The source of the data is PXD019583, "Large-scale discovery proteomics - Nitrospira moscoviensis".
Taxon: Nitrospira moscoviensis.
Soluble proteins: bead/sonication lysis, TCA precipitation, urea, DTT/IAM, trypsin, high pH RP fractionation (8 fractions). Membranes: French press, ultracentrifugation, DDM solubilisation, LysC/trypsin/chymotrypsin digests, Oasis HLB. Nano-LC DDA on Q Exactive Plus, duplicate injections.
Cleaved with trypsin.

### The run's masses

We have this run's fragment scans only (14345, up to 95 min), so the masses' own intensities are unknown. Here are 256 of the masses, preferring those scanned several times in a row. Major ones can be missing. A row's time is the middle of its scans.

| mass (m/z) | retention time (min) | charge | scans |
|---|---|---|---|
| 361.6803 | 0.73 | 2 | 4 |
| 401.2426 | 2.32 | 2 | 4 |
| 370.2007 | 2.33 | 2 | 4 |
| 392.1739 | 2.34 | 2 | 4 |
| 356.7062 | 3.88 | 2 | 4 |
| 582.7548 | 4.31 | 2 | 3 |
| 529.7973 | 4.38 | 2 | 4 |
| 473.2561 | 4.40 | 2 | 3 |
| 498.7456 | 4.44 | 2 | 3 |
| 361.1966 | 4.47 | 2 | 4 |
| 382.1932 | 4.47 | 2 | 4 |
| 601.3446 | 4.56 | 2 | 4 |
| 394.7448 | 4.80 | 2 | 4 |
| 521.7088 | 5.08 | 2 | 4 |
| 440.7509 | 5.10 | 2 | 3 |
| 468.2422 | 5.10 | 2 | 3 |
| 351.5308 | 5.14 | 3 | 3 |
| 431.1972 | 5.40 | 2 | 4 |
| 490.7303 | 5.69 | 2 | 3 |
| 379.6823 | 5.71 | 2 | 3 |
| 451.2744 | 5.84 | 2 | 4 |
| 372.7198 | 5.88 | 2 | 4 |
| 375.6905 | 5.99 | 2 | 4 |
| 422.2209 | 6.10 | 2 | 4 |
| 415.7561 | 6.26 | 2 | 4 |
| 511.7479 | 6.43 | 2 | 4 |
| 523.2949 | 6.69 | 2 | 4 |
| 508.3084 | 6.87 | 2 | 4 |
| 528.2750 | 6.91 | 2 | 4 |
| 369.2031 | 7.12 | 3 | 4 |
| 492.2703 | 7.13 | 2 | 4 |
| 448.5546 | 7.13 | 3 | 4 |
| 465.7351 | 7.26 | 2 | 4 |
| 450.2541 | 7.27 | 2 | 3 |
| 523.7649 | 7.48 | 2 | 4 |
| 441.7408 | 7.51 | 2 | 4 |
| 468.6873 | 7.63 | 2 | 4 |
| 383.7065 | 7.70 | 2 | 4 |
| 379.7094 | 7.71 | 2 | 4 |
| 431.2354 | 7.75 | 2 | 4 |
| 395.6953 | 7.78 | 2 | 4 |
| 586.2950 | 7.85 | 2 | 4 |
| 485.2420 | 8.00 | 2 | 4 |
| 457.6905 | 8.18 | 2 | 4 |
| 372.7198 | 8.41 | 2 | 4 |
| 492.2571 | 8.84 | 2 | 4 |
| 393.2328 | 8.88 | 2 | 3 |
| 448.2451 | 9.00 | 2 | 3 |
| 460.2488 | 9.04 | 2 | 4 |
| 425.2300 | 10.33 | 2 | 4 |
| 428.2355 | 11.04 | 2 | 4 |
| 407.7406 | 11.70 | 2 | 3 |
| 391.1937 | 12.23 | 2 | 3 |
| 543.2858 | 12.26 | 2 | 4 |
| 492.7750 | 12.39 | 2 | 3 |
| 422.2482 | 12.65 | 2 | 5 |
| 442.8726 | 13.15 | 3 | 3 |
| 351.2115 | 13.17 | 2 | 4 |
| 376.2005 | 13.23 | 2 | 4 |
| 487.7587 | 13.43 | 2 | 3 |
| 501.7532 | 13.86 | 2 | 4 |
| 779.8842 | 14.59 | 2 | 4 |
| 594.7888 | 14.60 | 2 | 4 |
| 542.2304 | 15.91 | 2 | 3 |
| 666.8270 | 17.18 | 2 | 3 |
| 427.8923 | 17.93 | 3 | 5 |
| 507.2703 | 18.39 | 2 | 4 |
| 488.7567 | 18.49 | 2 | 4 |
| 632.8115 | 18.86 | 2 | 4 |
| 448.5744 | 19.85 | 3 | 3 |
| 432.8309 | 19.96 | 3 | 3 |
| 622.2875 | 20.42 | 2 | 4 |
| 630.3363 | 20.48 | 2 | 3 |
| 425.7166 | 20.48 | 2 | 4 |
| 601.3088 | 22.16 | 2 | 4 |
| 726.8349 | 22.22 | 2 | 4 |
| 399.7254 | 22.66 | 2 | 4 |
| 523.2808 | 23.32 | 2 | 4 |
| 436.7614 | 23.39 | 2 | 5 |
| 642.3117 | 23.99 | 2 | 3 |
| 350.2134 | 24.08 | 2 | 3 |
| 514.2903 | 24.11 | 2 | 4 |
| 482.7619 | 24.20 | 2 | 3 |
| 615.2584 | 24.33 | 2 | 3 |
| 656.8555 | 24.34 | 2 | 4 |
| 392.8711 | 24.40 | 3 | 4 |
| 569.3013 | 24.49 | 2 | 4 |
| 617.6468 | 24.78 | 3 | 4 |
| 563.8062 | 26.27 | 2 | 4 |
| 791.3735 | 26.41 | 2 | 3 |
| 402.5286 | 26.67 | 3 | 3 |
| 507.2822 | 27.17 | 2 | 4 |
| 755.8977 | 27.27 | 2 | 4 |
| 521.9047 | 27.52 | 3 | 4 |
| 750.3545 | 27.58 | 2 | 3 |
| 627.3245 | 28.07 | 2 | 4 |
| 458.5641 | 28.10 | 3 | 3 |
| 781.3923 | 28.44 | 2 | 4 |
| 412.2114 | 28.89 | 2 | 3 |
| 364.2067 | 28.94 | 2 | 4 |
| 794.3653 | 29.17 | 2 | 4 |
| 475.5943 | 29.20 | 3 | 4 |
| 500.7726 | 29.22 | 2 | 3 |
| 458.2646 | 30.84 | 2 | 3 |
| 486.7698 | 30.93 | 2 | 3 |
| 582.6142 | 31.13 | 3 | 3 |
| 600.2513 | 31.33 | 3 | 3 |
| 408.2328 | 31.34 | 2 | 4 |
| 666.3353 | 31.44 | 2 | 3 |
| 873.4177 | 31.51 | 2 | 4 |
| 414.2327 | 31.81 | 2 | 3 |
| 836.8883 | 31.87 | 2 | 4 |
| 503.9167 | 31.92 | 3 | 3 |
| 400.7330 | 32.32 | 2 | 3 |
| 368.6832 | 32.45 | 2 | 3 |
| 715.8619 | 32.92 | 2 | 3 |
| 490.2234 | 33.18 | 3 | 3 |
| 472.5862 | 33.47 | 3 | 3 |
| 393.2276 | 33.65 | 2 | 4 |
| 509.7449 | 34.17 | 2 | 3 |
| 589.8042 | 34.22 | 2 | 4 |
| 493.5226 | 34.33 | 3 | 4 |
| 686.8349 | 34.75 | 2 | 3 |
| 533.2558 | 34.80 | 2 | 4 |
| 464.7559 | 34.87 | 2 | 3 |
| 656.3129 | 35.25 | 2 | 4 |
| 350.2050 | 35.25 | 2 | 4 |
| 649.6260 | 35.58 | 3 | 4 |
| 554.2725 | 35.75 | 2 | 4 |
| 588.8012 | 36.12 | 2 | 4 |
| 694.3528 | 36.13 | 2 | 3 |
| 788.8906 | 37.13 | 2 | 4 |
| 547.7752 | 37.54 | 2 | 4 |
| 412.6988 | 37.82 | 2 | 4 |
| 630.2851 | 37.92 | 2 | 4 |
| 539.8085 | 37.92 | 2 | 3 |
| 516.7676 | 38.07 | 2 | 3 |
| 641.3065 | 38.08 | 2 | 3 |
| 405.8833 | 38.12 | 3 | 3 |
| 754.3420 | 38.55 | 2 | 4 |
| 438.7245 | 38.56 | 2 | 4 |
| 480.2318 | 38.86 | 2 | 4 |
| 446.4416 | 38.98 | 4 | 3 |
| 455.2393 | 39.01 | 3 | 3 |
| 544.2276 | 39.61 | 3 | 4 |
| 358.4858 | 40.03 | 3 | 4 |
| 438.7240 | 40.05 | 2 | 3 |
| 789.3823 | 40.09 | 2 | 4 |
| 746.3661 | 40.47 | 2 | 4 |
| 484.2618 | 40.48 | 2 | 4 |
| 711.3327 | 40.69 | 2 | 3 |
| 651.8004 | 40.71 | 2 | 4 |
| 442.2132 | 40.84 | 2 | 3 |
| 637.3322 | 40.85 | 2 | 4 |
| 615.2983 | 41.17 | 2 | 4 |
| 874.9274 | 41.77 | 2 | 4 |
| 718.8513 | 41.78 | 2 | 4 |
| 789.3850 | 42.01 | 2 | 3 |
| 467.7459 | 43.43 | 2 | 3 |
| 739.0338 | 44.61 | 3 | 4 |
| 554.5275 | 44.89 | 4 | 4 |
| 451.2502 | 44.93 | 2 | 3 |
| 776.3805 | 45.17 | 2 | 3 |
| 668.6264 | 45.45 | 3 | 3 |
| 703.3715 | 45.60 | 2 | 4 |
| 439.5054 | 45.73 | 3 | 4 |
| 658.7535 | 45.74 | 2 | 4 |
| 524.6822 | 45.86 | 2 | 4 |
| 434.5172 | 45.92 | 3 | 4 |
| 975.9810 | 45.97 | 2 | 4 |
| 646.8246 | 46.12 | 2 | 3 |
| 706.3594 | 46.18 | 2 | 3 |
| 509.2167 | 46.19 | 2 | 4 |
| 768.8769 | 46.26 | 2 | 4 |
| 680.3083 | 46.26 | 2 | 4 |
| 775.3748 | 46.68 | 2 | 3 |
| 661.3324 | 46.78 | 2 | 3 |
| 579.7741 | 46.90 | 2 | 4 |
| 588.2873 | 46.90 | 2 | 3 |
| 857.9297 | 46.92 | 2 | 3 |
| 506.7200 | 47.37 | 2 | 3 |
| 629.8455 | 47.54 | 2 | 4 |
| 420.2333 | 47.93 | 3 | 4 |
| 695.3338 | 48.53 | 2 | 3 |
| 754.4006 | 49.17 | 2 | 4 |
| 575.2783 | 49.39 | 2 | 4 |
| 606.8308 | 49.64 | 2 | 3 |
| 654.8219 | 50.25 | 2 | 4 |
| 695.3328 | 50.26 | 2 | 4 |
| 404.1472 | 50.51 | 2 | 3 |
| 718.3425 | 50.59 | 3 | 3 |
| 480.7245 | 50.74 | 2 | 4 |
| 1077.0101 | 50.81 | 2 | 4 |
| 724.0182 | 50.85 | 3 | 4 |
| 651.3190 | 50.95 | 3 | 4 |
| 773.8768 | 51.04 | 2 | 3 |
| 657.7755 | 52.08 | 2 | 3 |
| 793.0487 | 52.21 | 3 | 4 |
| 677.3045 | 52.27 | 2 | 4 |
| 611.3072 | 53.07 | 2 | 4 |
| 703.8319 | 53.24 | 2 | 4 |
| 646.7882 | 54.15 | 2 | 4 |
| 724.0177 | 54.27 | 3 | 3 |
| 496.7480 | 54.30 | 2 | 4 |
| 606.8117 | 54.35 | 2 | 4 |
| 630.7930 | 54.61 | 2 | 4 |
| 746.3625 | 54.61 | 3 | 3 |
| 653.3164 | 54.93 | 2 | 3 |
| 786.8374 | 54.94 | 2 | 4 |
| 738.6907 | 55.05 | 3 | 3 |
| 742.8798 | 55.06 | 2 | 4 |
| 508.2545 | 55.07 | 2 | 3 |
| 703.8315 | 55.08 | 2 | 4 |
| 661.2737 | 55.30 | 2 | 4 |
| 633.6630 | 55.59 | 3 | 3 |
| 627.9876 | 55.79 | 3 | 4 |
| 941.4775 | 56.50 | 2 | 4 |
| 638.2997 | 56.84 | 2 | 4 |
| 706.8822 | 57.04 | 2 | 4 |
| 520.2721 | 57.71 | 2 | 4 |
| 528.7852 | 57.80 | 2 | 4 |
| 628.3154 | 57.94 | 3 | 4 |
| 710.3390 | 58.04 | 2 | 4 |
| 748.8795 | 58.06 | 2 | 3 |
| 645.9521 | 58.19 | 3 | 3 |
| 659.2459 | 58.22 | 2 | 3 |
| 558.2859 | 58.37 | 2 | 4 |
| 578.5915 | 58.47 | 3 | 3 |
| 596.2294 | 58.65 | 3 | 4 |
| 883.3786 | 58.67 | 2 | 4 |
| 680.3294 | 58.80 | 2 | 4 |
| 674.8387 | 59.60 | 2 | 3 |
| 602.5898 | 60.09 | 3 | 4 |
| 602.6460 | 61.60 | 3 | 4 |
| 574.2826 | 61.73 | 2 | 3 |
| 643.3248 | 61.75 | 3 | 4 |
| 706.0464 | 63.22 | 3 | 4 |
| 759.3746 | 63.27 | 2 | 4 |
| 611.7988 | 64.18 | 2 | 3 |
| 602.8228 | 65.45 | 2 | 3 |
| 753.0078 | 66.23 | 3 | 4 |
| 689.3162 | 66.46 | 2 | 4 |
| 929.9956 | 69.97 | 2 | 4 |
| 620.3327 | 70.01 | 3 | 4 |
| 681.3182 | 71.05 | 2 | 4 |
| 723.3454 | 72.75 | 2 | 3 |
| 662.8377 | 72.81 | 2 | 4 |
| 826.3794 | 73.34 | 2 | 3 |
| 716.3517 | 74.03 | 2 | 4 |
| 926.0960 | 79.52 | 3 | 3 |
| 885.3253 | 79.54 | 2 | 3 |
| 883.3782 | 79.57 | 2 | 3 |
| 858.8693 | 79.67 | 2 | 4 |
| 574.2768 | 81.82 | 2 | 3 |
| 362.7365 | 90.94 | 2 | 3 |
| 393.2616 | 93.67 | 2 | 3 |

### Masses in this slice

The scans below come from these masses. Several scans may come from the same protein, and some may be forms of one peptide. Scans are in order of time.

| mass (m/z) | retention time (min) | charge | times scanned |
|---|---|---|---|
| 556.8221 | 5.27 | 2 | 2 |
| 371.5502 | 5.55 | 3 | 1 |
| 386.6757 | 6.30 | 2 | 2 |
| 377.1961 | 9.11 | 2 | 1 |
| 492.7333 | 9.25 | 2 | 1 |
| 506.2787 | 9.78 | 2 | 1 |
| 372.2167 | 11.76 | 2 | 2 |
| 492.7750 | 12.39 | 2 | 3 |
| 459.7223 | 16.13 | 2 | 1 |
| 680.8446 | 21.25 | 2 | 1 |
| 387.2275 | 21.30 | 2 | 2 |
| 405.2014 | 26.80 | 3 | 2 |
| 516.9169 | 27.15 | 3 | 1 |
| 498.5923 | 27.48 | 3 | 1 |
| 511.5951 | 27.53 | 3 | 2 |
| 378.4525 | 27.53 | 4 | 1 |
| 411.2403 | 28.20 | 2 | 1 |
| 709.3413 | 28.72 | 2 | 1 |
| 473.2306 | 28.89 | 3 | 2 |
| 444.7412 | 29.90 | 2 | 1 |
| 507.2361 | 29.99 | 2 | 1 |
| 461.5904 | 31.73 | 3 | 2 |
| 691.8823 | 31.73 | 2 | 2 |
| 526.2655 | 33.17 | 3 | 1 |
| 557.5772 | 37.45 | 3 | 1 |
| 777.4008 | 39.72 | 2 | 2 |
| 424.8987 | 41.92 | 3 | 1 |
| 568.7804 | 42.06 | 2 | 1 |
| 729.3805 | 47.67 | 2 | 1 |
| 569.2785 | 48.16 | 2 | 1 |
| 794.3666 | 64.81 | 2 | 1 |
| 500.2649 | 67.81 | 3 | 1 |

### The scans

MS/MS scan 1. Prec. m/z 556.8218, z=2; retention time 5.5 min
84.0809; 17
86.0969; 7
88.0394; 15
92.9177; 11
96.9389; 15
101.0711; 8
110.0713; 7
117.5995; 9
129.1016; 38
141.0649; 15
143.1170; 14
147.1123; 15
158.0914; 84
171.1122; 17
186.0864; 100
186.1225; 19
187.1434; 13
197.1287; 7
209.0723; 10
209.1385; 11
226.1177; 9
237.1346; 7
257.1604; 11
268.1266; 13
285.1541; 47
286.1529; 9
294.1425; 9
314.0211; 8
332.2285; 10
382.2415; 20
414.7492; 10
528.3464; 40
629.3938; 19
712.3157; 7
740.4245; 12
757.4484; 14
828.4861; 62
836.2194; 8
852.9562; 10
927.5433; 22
Top candidate: NAVAQTPVGKK
Posterior probability: 99%
Other candidates: none found
Fragment annotation: {"147.11": "y1", "332.23": "y3", "528.35": "y5", "629.39": "y6", "757.45": "y7", "828.49": "y8", "414.75": "y8^2", "186.09": "b2", "285.15": "b3", "129.10": "y1-H2O", "740.42": "y7-NH3", "268.13": "b3-NH3", "158.09": "a2", "257.16": "a3", "143.12": "internal AV-CO", "171.11": "internal AV", "186.12": "internal GK", "197.13": "internal PV", "382.24": "internal PVGK", "84.08": "imm(K-NH3)", "101.07": "imm(Q)"}

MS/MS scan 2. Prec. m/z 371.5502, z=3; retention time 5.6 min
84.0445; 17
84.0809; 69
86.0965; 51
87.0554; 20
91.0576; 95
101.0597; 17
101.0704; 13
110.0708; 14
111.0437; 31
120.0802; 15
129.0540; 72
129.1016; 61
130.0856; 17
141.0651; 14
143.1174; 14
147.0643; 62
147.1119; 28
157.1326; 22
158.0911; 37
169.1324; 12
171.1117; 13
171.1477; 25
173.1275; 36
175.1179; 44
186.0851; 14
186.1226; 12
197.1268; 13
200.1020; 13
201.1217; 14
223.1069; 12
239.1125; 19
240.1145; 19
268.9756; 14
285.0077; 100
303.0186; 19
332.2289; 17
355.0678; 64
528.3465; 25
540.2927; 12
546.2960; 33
The same neutral mass as scan 1, in a different charge state and at about the same time. Recurring here: scan 1's b2, y1, y3 and y5.
Top candidate: NAVAQTPVGKK
Posterior probability: 90%
Other candidates: none found
Fragment annotation: {"147.11": "y1", "332.23": "y3", "528.35": "y5", "186.09": "b2", "129.10": "y1-H2O", "130.09": "y1-NH3", "87.06": "a1", "158.09": "a2", "84.04": "imm(Q-NH3)", "84.08": "imm(K-NH3)", "101.07": "imm(Q)"}

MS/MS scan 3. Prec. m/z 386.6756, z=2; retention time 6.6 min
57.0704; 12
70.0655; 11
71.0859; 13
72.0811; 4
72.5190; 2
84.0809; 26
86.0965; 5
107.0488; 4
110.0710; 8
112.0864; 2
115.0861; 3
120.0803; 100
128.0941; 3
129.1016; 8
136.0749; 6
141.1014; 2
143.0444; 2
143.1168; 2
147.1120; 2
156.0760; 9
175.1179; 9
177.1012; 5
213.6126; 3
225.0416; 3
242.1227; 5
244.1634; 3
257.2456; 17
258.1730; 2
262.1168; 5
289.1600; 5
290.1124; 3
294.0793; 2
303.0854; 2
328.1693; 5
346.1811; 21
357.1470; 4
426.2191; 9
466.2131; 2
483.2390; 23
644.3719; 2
Top candidate: [+27.9949]-GGFGGGRH
Posterior probability: 85%
Other candidates: something unlisted, probability 15%
Fragment annotation: {"156.08": "y1", "426.22": "y4", "213.61": "y4^2", "483.24": "y5", "242.12": "y5^2", "143.04": "b2", "290.11": "b3", "466.21": "y5-NH3", "262.12": "a3", "328.17": "internal GGGR", "110.07": "imm(H)", "112.09": "imm(R-NH3)", "120.08": "imm(F)"}

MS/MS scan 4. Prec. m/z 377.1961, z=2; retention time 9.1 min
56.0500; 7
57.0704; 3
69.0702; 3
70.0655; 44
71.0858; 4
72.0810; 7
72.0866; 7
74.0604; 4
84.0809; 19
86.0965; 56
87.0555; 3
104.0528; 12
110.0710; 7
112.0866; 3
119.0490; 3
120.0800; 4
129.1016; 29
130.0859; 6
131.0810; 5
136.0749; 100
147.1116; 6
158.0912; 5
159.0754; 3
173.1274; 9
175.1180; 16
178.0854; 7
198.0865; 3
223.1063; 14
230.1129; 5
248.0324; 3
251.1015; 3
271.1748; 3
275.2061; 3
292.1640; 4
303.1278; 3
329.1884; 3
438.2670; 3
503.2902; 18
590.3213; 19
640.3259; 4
Top candidate: YSGSAIR
Posterior probability: 90%
Other candidates: none found
Fragment annotation: {"175.12": "y1", "503.29": "y5", "590.32": "y6", "251.10": "b2", "158.09": "y1-NH3", "271.17": "y2-NH3", "223.11": "a2", "131.08": "internal SA-CO", "159.08": "internal SA", "303.13": "internal SGSA", "86.10": "imm(L/I)", "112.09": "imm(R-NH3)", "136.07": "imm(Y)"}

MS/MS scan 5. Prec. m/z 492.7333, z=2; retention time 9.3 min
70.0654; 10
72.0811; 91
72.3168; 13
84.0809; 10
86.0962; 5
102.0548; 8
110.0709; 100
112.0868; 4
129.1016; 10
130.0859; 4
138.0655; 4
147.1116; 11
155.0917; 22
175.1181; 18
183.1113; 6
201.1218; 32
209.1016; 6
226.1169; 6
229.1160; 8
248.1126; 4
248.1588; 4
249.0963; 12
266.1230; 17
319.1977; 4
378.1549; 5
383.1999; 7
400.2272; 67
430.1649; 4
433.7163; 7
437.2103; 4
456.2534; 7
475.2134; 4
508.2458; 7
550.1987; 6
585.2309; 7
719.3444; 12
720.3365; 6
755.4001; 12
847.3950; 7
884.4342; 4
Top candidate: HQFGDPQR
Posterior probability: 99%
Other candidates: none found
Fragment annotation: {"175.12": "y1", "400.23": "y3", "719.34": "y6", "847.40": "y7", "266.12": "b2", "585.23": "b5", "383.20": "y3-NH3", "248.11": "b2-H2O", "249.10": "b2-NH3", "226.12": "internal PQ", "70.07": "imm(P)", "110.07": "imm(H)", "112.09": "imm(R-NH3)"}

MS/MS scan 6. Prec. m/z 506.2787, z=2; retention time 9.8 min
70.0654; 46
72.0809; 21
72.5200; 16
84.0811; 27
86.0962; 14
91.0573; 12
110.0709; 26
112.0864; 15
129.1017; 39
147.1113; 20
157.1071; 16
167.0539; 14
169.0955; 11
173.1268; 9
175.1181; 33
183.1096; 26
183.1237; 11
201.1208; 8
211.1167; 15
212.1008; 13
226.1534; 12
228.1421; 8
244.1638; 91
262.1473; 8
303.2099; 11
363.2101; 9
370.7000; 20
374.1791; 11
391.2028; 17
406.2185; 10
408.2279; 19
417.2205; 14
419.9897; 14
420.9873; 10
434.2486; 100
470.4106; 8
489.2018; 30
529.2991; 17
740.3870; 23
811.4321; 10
Top candidate: VTAPNPEKR
Posterior probability: 75%
Other candidates: something unlisted, probability 25%
Fragment annotation: {"175.12": "y1", "303.21": "y2", "529.30": "y4", "740.39": "y6", "370.70": "y6^2", "811.43": "y7", "406.22": "y7^2", "201.12": "b2", "157.11": "y1-H2O", "183.11": "b2-H2O", "173.13": "a2", "244.16": "a3", "70.07": "imm(P)", "72.08": "imm(V)", "84.08": "imm(K-NH3)", "112.09": "imm(R-NH3)"}

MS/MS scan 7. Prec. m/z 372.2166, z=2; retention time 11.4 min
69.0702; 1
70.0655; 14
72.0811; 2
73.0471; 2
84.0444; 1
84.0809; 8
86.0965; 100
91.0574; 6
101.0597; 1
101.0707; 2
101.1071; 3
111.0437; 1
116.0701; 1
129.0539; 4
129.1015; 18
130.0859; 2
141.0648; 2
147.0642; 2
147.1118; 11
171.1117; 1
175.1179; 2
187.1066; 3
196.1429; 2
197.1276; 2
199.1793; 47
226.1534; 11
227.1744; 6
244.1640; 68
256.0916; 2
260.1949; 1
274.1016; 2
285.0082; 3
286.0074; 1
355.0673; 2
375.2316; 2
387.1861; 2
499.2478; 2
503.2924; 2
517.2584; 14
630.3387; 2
Top candidate: LIGTDPK
Posterior probability: 98%
Other candidates: none found
Fragment annotation: {"147.11": "y1", "244.16": "y2", "517.26": "y5", "630.34": "y6", "227.17": "b2", "129.10": "y1-H2O", "130.09": "y1-NH3", "226.15": "y2-H2O", "499.25": "y5-H2O", "199.18": "a2", "171.11": "internal IG", "256.09": "internal GTD-H2O", "274.10": "internal GTD", "387.19": "internal IGTD", "70.07": "imm(P)", "84.08": "imm(K-NH3)", "86.10": "imm(L/I)", "101.11": "imm(K)"}

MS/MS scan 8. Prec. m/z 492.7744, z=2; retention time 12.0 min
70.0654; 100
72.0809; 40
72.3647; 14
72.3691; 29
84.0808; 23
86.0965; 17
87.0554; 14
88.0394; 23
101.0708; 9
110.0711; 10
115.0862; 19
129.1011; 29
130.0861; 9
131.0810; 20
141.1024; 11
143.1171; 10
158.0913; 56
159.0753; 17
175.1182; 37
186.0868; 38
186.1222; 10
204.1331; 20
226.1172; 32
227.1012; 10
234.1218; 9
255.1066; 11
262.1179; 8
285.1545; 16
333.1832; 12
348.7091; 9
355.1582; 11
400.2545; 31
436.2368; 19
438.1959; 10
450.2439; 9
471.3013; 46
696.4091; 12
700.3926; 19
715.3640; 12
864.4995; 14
Against scan 2, this peptide measures about 128.09 Da lighter. The peaks in common include scan 2's b2. Shifted by that mass: scan 2's y3 to 204.13 (y2 here), y5 to 400.25 (y4 here).
Top candidate: NAVAQTPVGK
Posterior probability: 90%
Other candidates: none found
Fragment annotation: {"204.13": "y2", "400.25": "y4", "700.39": "y7", "186.09": "b2", "285.15": "b3", "129.10": "y1-H2O", "130.09": "y1-NH3", "186.12": "y2-H2O", "87.06": "a1", "158.09": "a2", "70.07": "imm(P)", "72.08": "imm(V)", "84.08": "imm(K-NH3)", "101.07": "imm(Q)"}

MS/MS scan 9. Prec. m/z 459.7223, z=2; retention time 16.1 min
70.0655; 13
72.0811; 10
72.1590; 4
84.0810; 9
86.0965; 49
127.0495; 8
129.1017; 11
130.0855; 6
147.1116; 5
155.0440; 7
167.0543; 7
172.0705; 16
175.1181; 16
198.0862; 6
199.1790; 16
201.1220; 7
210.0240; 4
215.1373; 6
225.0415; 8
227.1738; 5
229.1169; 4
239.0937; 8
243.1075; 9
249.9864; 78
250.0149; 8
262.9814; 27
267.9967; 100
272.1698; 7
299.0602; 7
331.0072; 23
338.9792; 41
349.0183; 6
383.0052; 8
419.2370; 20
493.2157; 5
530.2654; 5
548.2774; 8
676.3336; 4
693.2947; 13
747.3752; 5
Top candidate: GNAQEPFR
Posterior probability: 99%
Other candidates: none found
Fragment annotation: {"175.12": "y1", "419.24": "y3", "548.28": "y4", "676.33": "y5", "747.38": "y6", "172.07": "b2", "243.11": "b3", "530.27": "y4-H2O", "155.04": "b2-NH3", "70.07": "imm(P)"}

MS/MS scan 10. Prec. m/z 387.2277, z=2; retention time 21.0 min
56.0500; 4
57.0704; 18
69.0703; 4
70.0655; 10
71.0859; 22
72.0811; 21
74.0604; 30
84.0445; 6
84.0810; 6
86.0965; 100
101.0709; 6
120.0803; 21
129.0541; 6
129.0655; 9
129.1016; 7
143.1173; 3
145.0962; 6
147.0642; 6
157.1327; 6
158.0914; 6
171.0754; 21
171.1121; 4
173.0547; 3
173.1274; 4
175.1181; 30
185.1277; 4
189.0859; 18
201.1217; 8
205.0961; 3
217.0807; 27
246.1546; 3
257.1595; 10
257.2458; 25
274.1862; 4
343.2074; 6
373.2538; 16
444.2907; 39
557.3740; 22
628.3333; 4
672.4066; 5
Top candidate: TDIAVVR
Posterior probability: 99%
Other candidates: none found
Fragment annotation: {"175.12": "y1", "274.19": "y2", "373.25": "y3", "444.29": "y4", "557.37": "y5", "672.41": "y6", "217.08": "b2", "158.09": "y1-NH3", "257.16": "y2-NH3", "74.06": "a1", "189.09": "a2", "143.12": "internal AV-CO", "157.13": "internal IA-CO", "171.11": "internal AV", "185.13": "internal IA", "72.08": "imm(V)", "86.10": "imm(L/I)"}

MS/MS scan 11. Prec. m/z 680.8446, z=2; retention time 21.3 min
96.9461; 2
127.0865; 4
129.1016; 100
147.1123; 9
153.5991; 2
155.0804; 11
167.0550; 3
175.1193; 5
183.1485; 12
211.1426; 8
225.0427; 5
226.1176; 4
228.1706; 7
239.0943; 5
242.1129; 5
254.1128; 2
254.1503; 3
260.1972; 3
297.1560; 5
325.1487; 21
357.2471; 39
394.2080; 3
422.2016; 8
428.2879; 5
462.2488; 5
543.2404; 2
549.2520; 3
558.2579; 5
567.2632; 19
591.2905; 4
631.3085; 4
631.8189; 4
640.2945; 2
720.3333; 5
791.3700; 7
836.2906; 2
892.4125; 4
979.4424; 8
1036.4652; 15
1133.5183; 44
Top candidate: VKPGSTAEEMGVR
Posterior probability: 99%
Other candidates: none found
Fragment annotation: {"175.12": "y1", "462.25": "y4", "591.29": "y5", "720.33": "y6", "791.37": "y7", "892.41": "y8", "979.44": "y9", "1036.47": "y10", "1133.52": "y11", "567.26": "y11^2", "631.31": "y12^2", "228.17": "b2", "558.26": "y11-H2O^2", "211.14": "b2-NH3", "242.11": "internal PGS", "543.24": "internal PGSTAE"}

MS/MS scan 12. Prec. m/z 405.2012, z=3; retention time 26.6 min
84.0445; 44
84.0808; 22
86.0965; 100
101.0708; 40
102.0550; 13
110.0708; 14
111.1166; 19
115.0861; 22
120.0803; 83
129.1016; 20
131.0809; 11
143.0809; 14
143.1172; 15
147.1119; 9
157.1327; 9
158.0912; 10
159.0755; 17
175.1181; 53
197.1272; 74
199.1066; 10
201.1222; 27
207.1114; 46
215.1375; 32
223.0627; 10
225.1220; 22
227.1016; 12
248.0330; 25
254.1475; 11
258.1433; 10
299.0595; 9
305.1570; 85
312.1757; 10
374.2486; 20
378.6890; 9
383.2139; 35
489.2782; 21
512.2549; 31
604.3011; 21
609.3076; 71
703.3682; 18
Top candidate: ELQSFPEAHR
Posterior probability: 99%
Other candidates: none found
Fragment annotation: {"175.12": "y1", "312.18": "y2", "383.21": "y3", "512.25": "y4", "609.31": "y5", "305.16": "y5^2", "378.69": "y6^2", "158.09": "y1-NH3", "225.12": "b2-H2O", "102.06": "a1", "215.14": "a2", "199.11": "internal PE-CO", "227.10": "internal PE", "84.04": "imm(E-H2O)", "86.10": "imm(L/I)", "101.07": "imm(Q)", "110.07": "imm(H)", "120.08": "imm(F)"}

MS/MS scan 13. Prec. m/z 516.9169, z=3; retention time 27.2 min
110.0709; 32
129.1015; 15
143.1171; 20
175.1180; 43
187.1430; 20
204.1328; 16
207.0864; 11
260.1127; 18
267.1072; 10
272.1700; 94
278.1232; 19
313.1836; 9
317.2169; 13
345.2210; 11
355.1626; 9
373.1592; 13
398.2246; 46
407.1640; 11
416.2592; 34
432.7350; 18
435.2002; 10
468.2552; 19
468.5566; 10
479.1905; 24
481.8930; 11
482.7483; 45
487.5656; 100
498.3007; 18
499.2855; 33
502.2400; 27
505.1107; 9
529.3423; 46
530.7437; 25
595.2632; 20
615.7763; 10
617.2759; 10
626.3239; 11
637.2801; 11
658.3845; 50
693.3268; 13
Top candidate: TLTVNEARPQEPR and a calcium ion in place of two protons (+37.947 Da), position not fixed by the fragments
Posterior probability: 40%
Other candidates: something unlisted, probability 60%
Fragment annotation: {"175.12": "y1", "272.17": "y2", "626.32": "y5", "617.28": "y10^2", "187.14": "a2"}

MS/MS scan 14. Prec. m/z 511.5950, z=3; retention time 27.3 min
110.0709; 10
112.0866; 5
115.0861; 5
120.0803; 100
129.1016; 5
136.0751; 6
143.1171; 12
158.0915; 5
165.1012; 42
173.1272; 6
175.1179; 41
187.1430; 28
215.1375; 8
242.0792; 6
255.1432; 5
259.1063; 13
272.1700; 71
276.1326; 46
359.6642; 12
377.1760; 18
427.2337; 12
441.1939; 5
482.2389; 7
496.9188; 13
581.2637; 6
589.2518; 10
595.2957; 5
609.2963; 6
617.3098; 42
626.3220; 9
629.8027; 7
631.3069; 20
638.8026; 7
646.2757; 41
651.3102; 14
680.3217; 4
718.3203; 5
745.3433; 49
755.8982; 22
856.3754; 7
Top candidate: TLTVNEARPQEPR, carrying a sodium ion in place of a proton (+21.982 Da) at an undetermined site
Posterior probability: 90%
Other candidates: none found
Fragment annotation: {"175.12": "y1", "272.17": "y2", "626.32": "y5", "427.23": "y7^2", "609.30": "y10^2", "215.14": "b2", "680.32": "b6", "631.31": "b11^2", "158.09": "y1-NH3", "255.14": "y2-NH3", "651.31": "y11-NH3^2", "187.14": "a2", "112.09": "imm(R-NH3)"}

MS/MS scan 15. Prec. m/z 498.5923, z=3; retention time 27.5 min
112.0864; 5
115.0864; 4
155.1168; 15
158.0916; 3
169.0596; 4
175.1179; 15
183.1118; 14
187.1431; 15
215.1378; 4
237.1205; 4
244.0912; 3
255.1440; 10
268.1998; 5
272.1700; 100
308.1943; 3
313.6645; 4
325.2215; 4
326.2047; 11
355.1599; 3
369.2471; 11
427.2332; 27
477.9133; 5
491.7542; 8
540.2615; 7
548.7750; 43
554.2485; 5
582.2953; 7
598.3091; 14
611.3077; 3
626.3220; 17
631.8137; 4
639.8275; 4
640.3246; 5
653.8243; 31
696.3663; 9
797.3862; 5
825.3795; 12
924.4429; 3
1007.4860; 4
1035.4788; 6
Top candidate: no confident match

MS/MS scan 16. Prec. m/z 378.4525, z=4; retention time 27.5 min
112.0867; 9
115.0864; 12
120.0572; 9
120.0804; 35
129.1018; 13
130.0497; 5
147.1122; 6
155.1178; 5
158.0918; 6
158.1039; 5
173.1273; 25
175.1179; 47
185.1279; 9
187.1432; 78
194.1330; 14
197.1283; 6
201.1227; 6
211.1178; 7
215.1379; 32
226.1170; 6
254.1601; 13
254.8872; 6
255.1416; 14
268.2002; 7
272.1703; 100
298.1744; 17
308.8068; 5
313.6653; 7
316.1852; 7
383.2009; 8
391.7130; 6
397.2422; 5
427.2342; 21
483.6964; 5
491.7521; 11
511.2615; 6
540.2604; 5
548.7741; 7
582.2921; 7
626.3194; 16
Compared with scan 14, this peptide measures about 21.98 Da lighter. Recurring here: that scan's b2, y1, y2, y5 and y7^2.
Top candidate: TLTVNEARPQEPR
Posterior probability: 99%
Other candidates: none found
Fragment annotation: {"175.12": "y1", "272.17": "y2", "626.32": "y5", "313.67": "y5^2", "391.71": "y6^2", "427.23": "y7^2", "491.75": "y8^2", "548.77": "y9^2", "215.14": "b2", "316.19": "b3", "158.09": "y1-NH3", "254.16": "y2-H2O", "255.14": "y2-NH3", "383.20": "y3-H2O", "511.26": "y4-H2O", "540.26": "y9-NH3^2", "197.13": "b2-H2O", "298.17": "b3-H2O", "397.24": "b4-H2O", "187.14": "a2", "173.13": "internal TV-CO", "201.12": "internal TV", "226.12": "internal PQ", "112.09": "imm(R-NH3)"}

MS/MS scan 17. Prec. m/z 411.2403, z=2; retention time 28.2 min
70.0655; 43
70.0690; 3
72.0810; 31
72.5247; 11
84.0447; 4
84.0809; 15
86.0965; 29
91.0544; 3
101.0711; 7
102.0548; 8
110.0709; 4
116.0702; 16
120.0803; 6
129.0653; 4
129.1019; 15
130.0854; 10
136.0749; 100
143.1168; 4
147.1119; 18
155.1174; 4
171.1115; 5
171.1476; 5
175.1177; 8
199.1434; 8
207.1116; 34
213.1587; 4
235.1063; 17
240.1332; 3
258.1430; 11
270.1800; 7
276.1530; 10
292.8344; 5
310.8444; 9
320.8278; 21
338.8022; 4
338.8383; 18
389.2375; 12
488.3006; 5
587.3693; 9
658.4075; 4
Top candidate: YAVVIEK
Posterior probability: 99%
Other candidates: none found
Fragment annotation: {"147.11": "y1", "276.15": "y2", "389.24": "y3", "488.30": "y4", "587.37": "y5", "658.41": "y6", "235.11": "b2", "129.10": "y1-H2O", "130.09": "y1-NH3", "258.14": "y2-H2O", "207.11": "a2", "143.12": "internal AV-CO", "171.11": "internal AV", "171.15": "internal VV-CO", "199.14": "internal VV", "213.16": "internal VI", "270.18": "internal AVV", "72.08": "imm(V)", "84.04": "imm(E-H2O)", "84.08": "imm(K-NH3)", "86.10": "imm(L/I)", "102.05": "imm(E)", "136.07": "imm(Y)"}

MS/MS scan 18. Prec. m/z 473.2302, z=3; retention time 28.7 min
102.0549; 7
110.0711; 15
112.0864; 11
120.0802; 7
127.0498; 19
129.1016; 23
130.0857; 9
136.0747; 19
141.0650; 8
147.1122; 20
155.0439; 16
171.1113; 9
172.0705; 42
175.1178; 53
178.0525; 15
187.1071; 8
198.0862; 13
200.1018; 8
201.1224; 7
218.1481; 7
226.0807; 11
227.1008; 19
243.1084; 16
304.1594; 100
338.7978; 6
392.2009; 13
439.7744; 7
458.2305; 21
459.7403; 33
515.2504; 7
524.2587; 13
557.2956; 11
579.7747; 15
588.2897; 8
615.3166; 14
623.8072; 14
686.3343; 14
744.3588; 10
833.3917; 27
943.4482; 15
Relative to scan 9, this peptide measures about 499.24 Da heavier. Recurring here: that scan's b2, b3 and y1.
Top candidate: GNAQEPFRVDER
Posterior probability: 99%
Other candidates: none found
Fragment annotation: {"175.12": "y1", "304.16": "y2", "459.74": "y7^2", "524.26": "y8^2", "588.29": "y9^2", "623.81": "y10^2", "172.07": "b2", "243.11": "b3", "515.25": "y8-H2O^2", "579.77": "y9-NH3^2", "155.04": "b2-NH3", "226.08": "b3-NH3", "200.10": "internal AQ", "227.10": "internal EP", "615.32": "internal PFRVD", "744.36": "internal PFRVDE", "102.05": "imm(E)", "112.09": "imm(R-NH3)", "120.08": "imm(F)"}

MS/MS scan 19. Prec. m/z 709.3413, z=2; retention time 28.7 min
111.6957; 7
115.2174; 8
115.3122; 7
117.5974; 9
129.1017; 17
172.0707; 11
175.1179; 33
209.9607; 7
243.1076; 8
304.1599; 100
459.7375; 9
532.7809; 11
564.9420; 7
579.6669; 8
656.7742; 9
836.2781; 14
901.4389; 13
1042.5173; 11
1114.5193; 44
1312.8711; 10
The same neutral mass as scan 18, in a different charge state and at about the same time. Shared peaks include scan 18's b2, b3, y1, y2 and y7^2.
Top candidate: GNAQEPFRVDER
Posterior probability: 90%
Other candidates: none found
Fragment annotation: {"175.12": "y1", "304.16": "y2", "459.74": "y7^2", "172.07": "b2", "243.11": "b3", "1114.52": "b10", "901.44": "y7-NH3"}

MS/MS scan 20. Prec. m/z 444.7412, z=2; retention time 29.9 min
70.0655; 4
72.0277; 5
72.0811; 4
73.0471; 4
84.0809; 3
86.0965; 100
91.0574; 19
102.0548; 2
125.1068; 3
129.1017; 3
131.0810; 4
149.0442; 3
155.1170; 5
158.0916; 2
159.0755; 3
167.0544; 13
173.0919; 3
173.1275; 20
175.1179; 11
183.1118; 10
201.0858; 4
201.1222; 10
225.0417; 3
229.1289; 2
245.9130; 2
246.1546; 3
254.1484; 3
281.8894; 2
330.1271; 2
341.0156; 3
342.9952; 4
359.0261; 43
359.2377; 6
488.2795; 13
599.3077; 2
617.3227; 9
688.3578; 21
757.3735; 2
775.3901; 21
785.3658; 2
Top candidate: LSAEELAR
Posterior probability: 99%
Other candidates: none found
Fragment annotation: {"175.12": "y1", "246.15": "y2", "359.24": "y3", "488.28": "y4", "617.32": "y5", "688.36": "y6", "775.39": "y7", "201.12": "b2", "158.09": "y1-NH3", "229.13": "y2-NH3", "599.31": "y5-H2O", "757.37": "y7-H2O", "183.11": "b2-H2O", "254.15": "b3-H2O", "173.13": "a2", "131.08": "internal SA-CO", "159.08": "internal SA", "173.09": "internal AE-CO", "201.09": "internal AE", "330.13": "internal AEE", "86.10": "imm(L/I)", "102.05": "imm(E)"}

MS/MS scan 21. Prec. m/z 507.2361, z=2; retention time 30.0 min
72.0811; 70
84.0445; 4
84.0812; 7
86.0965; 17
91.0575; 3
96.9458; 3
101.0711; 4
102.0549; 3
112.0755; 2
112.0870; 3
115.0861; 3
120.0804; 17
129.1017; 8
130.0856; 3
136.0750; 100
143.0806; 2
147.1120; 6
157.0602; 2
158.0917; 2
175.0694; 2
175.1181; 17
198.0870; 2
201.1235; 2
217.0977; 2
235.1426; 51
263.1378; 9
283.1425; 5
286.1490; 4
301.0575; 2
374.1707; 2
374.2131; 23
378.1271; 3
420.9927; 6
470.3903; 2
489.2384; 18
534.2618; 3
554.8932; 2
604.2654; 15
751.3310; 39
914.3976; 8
Top candidate: VYFDDAQR
Posterior probability: 99%
Other candidates: none found
Fragment annotation: {"175.12": "y1", "374.21": "y3", "489.24": "y4", "604.27": "y5", "751.33": "y6", "914.40": "y7", "263.14": "b2", "158.09": "y1-NH3", "286.15": "y2-NH3", "235.14": "a2", "378.13": "internal FDD", "72.08": "imm(V)", "84.04": "imm(Q-NH3)", "101.07": "imm(Q)", "112.09": "imm(R-NH3)", "120.08": "imm(F)", "136.08": "imm(Y)"}

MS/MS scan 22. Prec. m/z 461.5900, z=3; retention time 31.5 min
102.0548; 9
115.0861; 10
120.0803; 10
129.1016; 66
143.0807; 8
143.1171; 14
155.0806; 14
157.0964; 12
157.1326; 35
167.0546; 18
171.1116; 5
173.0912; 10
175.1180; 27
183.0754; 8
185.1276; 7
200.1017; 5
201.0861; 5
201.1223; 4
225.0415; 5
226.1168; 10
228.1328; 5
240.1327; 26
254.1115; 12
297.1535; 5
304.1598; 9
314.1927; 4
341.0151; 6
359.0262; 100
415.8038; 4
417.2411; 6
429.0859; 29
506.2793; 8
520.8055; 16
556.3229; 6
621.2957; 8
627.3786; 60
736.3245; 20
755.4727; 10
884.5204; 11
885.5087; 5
Top candidate: EAAAGVEKPLLER
Posterior probability: 99%
Other candidates: none found
Fragment annotation: {"175.12": "y1", "304.16": "y2", "417.24": "y3", "627.38": "y5", "314.19": "y5^2", "755.47": "y6", "884.52": "y7", "520.81": "y9^2", "556.32": "y10^2", "201.09": "b2", "183.08": "b2-H2O", "254.11": "b3-H2O", "102.05": "a1", "173.09": "a2", "200.10": "internal AAG", "228.13": "internal AGV"}

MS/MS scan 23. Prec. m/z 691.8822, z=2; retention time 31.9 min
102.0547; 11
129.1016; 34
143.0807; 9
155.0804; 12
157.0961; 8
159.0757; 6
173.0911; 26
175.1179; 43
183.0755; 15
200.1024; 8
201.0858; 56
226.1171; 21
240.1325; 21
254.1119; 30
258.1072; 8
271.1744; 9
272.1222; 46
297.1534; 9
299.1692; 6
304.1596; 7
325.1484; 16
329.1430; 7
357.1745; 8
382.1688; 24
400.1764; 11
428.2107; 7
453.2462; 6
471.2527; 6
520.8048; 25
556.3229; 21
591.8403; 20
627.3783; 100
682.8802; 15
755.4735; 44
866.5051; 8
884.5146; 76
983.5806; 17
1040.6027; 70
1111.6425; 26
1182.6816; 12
Same neutral mass as scan 22, in a different charge state and at about the same time. The peaks in common include that scan's b2, y1, y2, y5, y6, y7, y9^2 and y10^2.
Top candidate: EAAAGVEKPLLER
Posterior probability: 99%
Other candidates: none found
Fragment annotation: {"175.12": "y1", "304.16": "y2", "627.38": "y5", "755.47": "y6", "884.51": "y7", "983.58": "y8", "1040.60": "y9", "520.80": "y9^2", "1111.64": "y10", "556.32": "y10^2", "1182.68": "y11", "591.84": "y11^2", "201.09": "b2", "272.12": "b3", "400.18": "b5", "866.51": "y7-H2O", "183.08": "b2-H2O", "254.11": "b3-H2O", "325.15": "b4-H2O", "382.17": "b5-H2O", "102.05": "a1", "173.09": "a2", "682.88": "p-H2O^2", "129.10": "internal GV-CO", "143.08": "internal AA", "157.10": "internal GV", "200.10": "internal AAG", "299.17": "internal AAGV", "357.17": "internal AGVE"}

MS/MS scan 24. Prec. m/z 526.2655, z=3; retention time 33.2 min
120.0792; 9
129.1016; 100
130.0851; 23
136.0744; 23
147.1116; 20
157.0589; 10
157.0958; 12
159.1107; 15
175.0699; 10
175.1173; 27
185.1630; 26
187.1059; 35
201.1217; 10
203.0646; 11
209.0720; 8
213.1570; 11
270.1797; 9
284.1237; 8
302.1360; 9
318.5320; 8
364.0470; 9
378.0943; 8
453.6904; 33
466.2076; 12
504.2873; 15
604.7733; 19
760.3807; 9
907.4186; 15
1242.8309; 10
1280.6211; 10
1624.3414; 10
Top candidate: GVLVSDVM[+15.9949]DDSPAKK
Posterior probability: 90%
Other candidates: none found
Fragment annotation: {"147.11": "y1", "760.38": "y7", "907.42": "y8", "604.77": "y11^2", "157.10": "b2", "270.18": "b3", "130.09": "y1-NH3", "129.10": "a2", "378.09": "internal M[+15.9949]DD"}

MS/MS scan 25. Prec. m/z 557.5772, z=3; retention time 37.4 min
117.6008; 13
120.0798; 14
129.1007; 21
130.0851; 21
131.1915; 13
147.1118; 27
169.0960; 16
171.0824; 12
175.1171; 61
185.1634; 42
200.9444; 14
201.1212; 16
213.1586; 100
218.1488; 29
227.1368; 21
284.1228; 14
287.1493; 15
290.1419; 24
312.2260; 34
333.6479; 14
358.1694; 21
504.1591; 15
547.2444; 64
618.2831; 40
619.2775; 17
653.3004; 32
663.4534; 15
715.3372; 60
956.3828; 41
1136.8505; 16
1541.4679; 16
Top candidate: FREYGMGDPAQEDR
Posterior probability: 90%
Other candidates: none found
Fragment annotation: {"175.12": "y1", "290.14": "y2", "547.24": "y4", "618.28": "y5", "715.34": "y6", "358.17": "y6^2", "653.30": "b5", "956.38": "b8", "287.15": "b2-NH3", "169.10": "internal PA", "284.12": "internal DPA", "120.08": "imm(F)"}

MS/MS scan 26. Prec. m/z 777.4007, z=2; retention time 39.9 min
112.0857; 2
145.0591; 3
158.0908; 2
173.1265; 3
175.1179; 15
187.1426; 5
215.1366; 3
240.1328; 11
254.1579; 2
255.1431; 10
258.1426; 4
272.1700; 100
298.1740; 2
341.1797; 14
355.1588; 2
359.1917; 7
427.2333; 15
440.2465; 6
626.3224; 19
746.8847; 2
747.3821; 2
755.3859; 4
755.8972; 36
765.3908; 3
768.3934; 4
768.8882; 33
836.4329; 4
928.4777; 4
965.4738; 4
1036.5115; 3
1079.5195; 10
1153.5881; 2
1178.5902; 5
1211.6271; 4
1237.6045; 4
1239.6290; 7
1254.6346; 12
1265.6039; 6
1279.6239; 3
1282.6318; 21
Relative to scan 16, this peptide measures about 43.01 Da heavier. The peaks in common include that scan's y1, y2, y5 and y7^2. Moved by the same mass: scan 16's b2 to 258.14, b3 to 359.19.
Top candidate: [+43.0058]-TLTVNEARPQEPR
Posterior probability: 90%
Other candidates: none found
Fragment annotation: {"175.12": "y1", "272.17": "y2", "626.32": "y5", "427.23": "y7^2", "145.06": "b1", "258.14": "b2", "359.19": "b3", "928.48": "b8", "1153.59": "b10", "1282.63": "b11", "158.09": "y1-NH3", "254.16": "y2-H2O", "255.14": "y2-NH3", "765.39": "y6-NH3", "836.43": "y7-NH3", "965.47": "y8-NH3", "1079.52": "y9-NH3", "1178.59": "y10-NH3", "1279.62": "y11-NH3", "240.13": "b2-H2O", "341.18": "b3-H2O", "440.25": "b4-H2O", "1265.60": "b11-NH3", "1254.63": "a11", "768.39": "p-H2O^2", "768.89": "p-NH3^2", "187.14": "internal LT-CO", "215.14": "internal LT", "355.16": "internal PQE", "112.09": "imm(R-NH3)"}

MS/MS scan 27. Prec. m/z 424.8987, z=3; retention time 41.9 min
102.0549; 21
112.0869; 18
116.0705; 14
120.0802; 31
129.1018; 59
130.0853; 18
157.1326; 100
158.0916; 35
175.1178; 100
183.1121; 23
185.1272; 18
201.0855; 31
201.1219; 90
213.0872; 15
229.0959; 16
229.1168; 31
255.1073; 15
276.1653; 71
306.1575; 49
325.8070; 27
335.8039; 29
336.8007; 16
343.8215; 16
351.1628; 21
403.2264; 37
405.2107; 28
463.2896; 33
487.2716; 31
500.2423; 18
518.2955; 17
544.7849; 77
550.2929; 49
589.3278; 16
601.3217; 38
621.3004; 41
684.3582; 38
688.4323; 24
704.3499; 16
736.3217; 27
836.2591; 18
Top candidate: ALDRLDALETR
Posterior probability: 99%
Other candidates: none found
Fragment annotation: {"175.12": "y1", "276.17": "y2", "405.21": "y3", "518.30": "y4", "589.33": "y5", "704.35": "y6", "487.27": "y8^2", "544.78": "y9^2", "601.32": "y10^2", "185.13": "b2", "684.36": "b6", "158.09": "y1-NH3", "157.13": "a2", "201.12": "internal LD-CO", "229.12": "internal LD", "500.24": "internal DRLD", "102.05": "imm(E)", "112.09": "imm(R-NH3)"}

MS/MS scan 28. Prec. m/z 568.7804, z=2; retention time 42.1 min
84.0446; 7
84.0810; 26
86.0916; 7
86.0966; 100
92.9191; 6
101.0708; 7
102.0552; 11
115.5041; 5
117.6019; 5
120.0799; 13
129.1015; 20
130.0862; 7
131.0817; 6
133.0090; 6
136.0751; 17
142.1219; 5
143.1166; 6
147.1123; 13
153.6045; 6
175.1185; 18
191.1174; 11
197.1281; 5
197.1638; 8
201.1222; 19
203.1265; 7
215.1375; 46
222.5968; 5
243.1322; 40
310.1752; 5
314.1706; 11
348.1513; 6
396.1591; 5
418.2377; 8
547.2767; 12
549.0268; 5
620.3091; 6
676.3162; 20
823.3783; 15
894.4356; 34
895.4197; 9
Top candidate: LEAFEESVGR
Posterior probability: 99%
Other candidates: none found
Fragment annotation: {"175.12": "y1", "418.24": "y4", "547.28": "y5", "676.32": "y6", "823.38": "y7", "894.44": "y8", "243.13": "b2", "314.17": "b3", "215.14": "a2", "348.15": "internal EAF", "84.04": "imm(E-H2O)", "86.10": "imm(L/I)", "102.06": "imm(E)", "120.08": "imm(F)"}

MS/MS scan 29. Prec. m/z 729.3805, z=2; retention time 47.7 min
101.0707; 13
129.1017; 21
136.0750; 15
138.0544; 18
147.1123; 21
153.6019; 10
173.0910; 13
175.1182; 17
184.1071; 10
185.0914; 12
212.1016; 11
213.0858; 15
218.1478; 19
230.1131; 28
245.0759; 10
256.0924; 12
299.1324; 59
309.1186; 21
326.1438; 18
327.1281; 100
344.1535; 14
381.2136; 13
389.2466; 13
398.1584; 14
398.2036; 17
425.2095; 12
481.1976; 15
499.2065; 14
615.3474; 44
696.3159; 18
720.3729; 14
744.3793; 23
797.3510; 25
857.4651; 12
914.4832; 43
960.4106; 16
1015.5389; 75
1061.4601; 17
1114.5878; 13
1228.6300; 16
Top candidate: QTNVTGLEPETLR
Posterior probability: 99%
Other candidates: none found
Fragment annotation: {"175.12": "y1", "389.25": "y3", "615.35": "y5", "744.38": "y6", "857.47": "y7", "914.48": "y8", "1015.54": "y9", "1114.59": "y10", "1228.63": "y11", "230.11": "b2", "344.15": "b3", "212.10": "b2-H2O", "213.09": "b2-NH3", "326.14": "b3-H2O", "327.13": "b3-NH3", "425.21": "b4-H2O", "101.07": "a1", "720.37": "p-H2O^2"}

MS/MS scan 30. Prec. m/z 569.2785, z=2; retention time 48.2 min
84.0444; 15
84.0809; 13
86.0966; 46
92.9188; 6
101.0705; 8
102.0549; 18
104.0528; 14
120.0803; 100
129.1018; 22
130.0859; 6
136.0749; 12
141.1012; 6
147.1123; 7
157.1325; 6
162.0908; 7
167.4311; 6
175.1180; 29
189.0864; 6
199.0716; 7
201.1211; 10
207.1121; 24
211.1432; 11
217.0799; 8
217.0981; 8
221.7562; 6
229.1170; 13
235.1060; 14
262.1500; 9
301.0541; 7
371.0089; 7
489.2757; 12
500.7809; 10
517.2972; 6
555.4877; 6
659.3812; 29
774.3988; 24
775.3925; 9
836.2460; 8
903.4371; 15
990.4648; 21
Top candidate: FSEDGINLSR
Posterior probability: 99%
Other candidates: none found
Fragment annotation: {"175.12": "y1", "262.15": "y2", "489.28": "y4", "659.38": "y6", "774.40": "y7", "235.11": "b2", "217.10": "b2-H2O", "207.11": "a2", "189.09": "internal SE-CO", "199.07": "internal SE-H2O", "201.12": "internal LS", "217.08": "internal SE", "84.04": "imm(E-H2O)", "86.10": "imm(L/I)", "102.05": "imm(E)", "120.08": "imm(F)"}

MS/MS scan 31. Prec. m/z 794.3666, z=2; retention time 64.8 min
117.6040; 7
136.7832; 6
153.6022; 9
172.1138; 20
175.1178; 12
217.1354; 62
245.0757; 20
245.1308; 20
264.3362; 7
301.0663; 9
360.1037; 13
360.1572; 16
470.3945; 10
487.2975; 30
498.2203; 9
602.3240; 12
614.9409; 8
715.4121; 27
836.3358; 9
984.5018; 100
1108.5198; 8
Top candidate: MLDEDPGDLDAQLR
Posterior probability: 99%
Other candidates: none found
Fragment annotation: {"175.12": "y1", "487.30": "y4", "602.32": "y5", "715.41": "y6", "984.50": "y9", "245.13": "b2", "360.16": "b3", "217.14": "a2", "245.08": "internal DE", "360.10": "internal DED", "498.22": "internal PGDLD"}

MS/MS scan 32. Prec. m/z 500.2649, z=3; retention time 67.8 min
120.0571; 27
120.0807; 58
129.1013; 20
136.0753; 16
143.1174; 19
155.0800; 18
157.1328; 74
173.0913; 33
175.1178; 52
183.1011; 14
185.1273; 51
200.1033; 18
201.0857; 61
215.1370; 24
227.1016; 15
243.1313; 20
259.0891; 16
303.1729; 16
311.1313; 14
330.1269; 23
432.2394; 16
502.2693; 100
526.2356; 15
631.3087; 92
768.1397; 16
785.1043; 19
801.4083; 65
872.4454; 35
Top candidate: ALAEELAGLEAQQR
Posterior probability: 99%
Other candidates: none found
Fragment annotation: {"175.12": "y1", "303.17": "y2", "502.27": "y4", "631.31": "y5", "801.41": "y7", "872.45": "y8", "185.13": "b2", "243.13": "y4-NH3^2", "157.13": "a2", "173.09": "internal AE-CO", "201.09": "internal AE", "259.09": "internal EE", "330.13": "internal AEE"}

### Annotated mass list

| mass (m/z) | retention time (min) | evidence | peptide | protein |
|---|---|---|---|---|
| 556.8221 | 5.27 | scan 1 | NAVAQTPVGKK | Putative periplasmic serine endoprotease DegP-like (A0A0K2GG75) |
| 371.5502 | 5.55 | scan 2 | NAVAQTPVGKK | Putative periplasmic serine endoprotease DegP-like (A0A0K2GG75) |
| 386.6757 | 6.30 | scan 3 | [+27.9949]-GGFGGGRH | rbpA |
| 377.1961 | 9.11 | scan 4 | YSGSAIR | Ferredoxin--NAD(+) reductase (A0A0K2GA10) |
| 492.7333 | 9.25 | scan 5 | HQFGDPQR | Lipoprotein SmpA/OmlA domain-containing protein (A0A0K2GJQ8) |
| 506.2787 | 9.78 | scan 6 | VTAPNPEKR (uncertain) | Putative Cation efflux system protein CzcB (A0A0K2GH59), if the peptide is right |
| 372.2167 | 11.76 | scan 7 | LIGTDPK | Putative periplasmic serine endoprotease DegP-like (A0A0K2GG75) |
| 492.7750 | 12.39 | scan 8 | NAVAQTPVGK | Putative periplasmic serine endoprotease DegP-like (A0A0K2GG75) |
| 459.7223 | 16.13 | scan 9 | GNAQEPFR | pheS |
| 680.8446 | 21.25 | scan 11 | VKPGSTAEEMGVR | Putative periplasmic serine endoprotease DegP-like (A0A0K2GG75) |
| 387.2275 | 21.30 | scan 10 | TDIAVVR | Putative periplasmic serine endoprotease DegP-like (A0A0K2GG75) |
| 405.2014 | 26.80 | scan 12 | ELQSFPEAHR | pheS |
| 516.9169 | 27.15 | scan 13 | TLTVNEARPQEPR plus a calcium ion in place of two protons (+37.947 Da), site not determined (only a guess) | rbpA, if the peptide is right |
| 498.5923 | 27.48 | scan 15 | unassigned | - |
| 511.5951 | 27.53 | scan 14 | TLTVNEARPQEPR and a sodium ion in place of a proton (+21.982 Da), position not fixed by the fragments | rbpA |
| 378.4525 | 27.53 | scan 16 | TLTVNEARPQEPR | rbpA |
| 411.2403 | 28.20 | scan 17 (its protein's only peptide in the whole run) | YAVVIEK | HicB-like antitoxin of toxin-antitoxin system domain-containing protein (A0A0K2GIF7) (rests on one peptide) |
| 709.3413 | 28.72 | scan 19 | GNAQEPFRVDER | pheS |
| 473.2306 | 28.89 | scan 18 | GNAQEPFRVDER | pheS |
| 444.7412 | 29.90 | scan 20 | LSAEELAR | Putative Cation efflux system protein CzcB (A0A0K2GH59) |
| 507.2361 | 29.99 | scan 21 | VYFDDAQR | Lipoprotein SmpA/OmlA domain-containing protein (A0A0K2GJQ8) |
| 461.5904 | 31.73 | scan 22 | EAAAGVEKPLLER | Uncharacterized protein (A0A0K2G8J3) |
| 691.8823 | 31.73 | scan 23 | EAAAGVEKPLLER | Uncharacterized protein (A0A0K2G8J3) |
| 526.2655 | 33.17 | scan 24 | GVLVSDVM[+15.9949]DDSPAKK | Putative periplasmic serine endoprotease DegP-like (A0A0K2GG75) |
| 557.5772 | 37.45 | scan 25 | FREYGMGDPAQEDR | Uncharacterized protein (A0A0K2GH35) |
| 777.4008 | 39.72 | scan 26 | [+43.0058]-TLTVNEARPQEPR | rbpA |
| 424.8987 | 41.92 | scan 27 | ALDRLDALETR | Putative Cell division protein ZapB (A0A0K2GHV9) |
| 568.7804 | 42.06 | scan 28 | LEAFEESVGR | Lipoprotein SmpA/OmlA domain-containing protein (A0A0K2GJQ8) |
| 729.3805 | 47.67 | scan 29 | QTNVTGLEPETLR | atoC |
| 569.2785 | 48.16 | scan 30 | FSEDGINLSR | atoC |
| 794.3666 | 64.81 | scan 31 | MLDEDPGDLDAQLR | Uncharacterized protein (A0A0K2GH35) |
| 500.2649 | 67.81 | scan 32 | ALAEELAGLEAQQR | Uncharacterized protein (A0A0K2G8J3) |

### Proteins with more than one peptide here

- Scans 1, 2, 7, 8, 10, 11 and 24: 6 peptides of Putative periplasmic serine endoprotease DegP-like (NITMOv2_3472, A0A0K2GG75). These scans cover residues 172-185, 330-344, 369-379 and 452-464 of its 513 residues.
- Scans 3, 14, 16 and 26: 2 peptides of Putative RNA-binding protein RbpA (rbpA, A0A0K2GGK5). These scans cover residues 73-85 and 92-99 of its 99 residues. Scan 13 may belong here too.
- Scans 5, 21 and 28: 3 peptides of Lipoprotein SmpA/OmlA domain-containing protein (NITMOv2_4715, A0A0K2GJQ8). These scans cover residues 26-35, 43-50 and 77-84 of its 97 residues.
- Scans 9, 12, 18 and 19: 3 peptides of Phenylalanine--tRNA ligase alpha subunit (pheS, A0A0K2G826). These scans cover residues 166-175 and 186-197 of its 521 residues.
- Scans 22, 23 and 32: 2 peptides of Uncharacterized protein (NITMOv2_0848, A0A0K2G8J3). These scans cover residues 152-178 of its 257 residues.
- Scans 25 and 31: 2 peptides of Uncharacterized protein (NITMOv2_3773, A0A0K2GH35). These scans cover residues 273-286 and 560-573 of its 592 residues.
- Scans 29 and 30: 2 peptides of Acetoacetate metabolism regulatory protein AtoC (atoC, A0A0K2GCK2). These scans cover residues 338-350 and 406-415 of its 470 residues.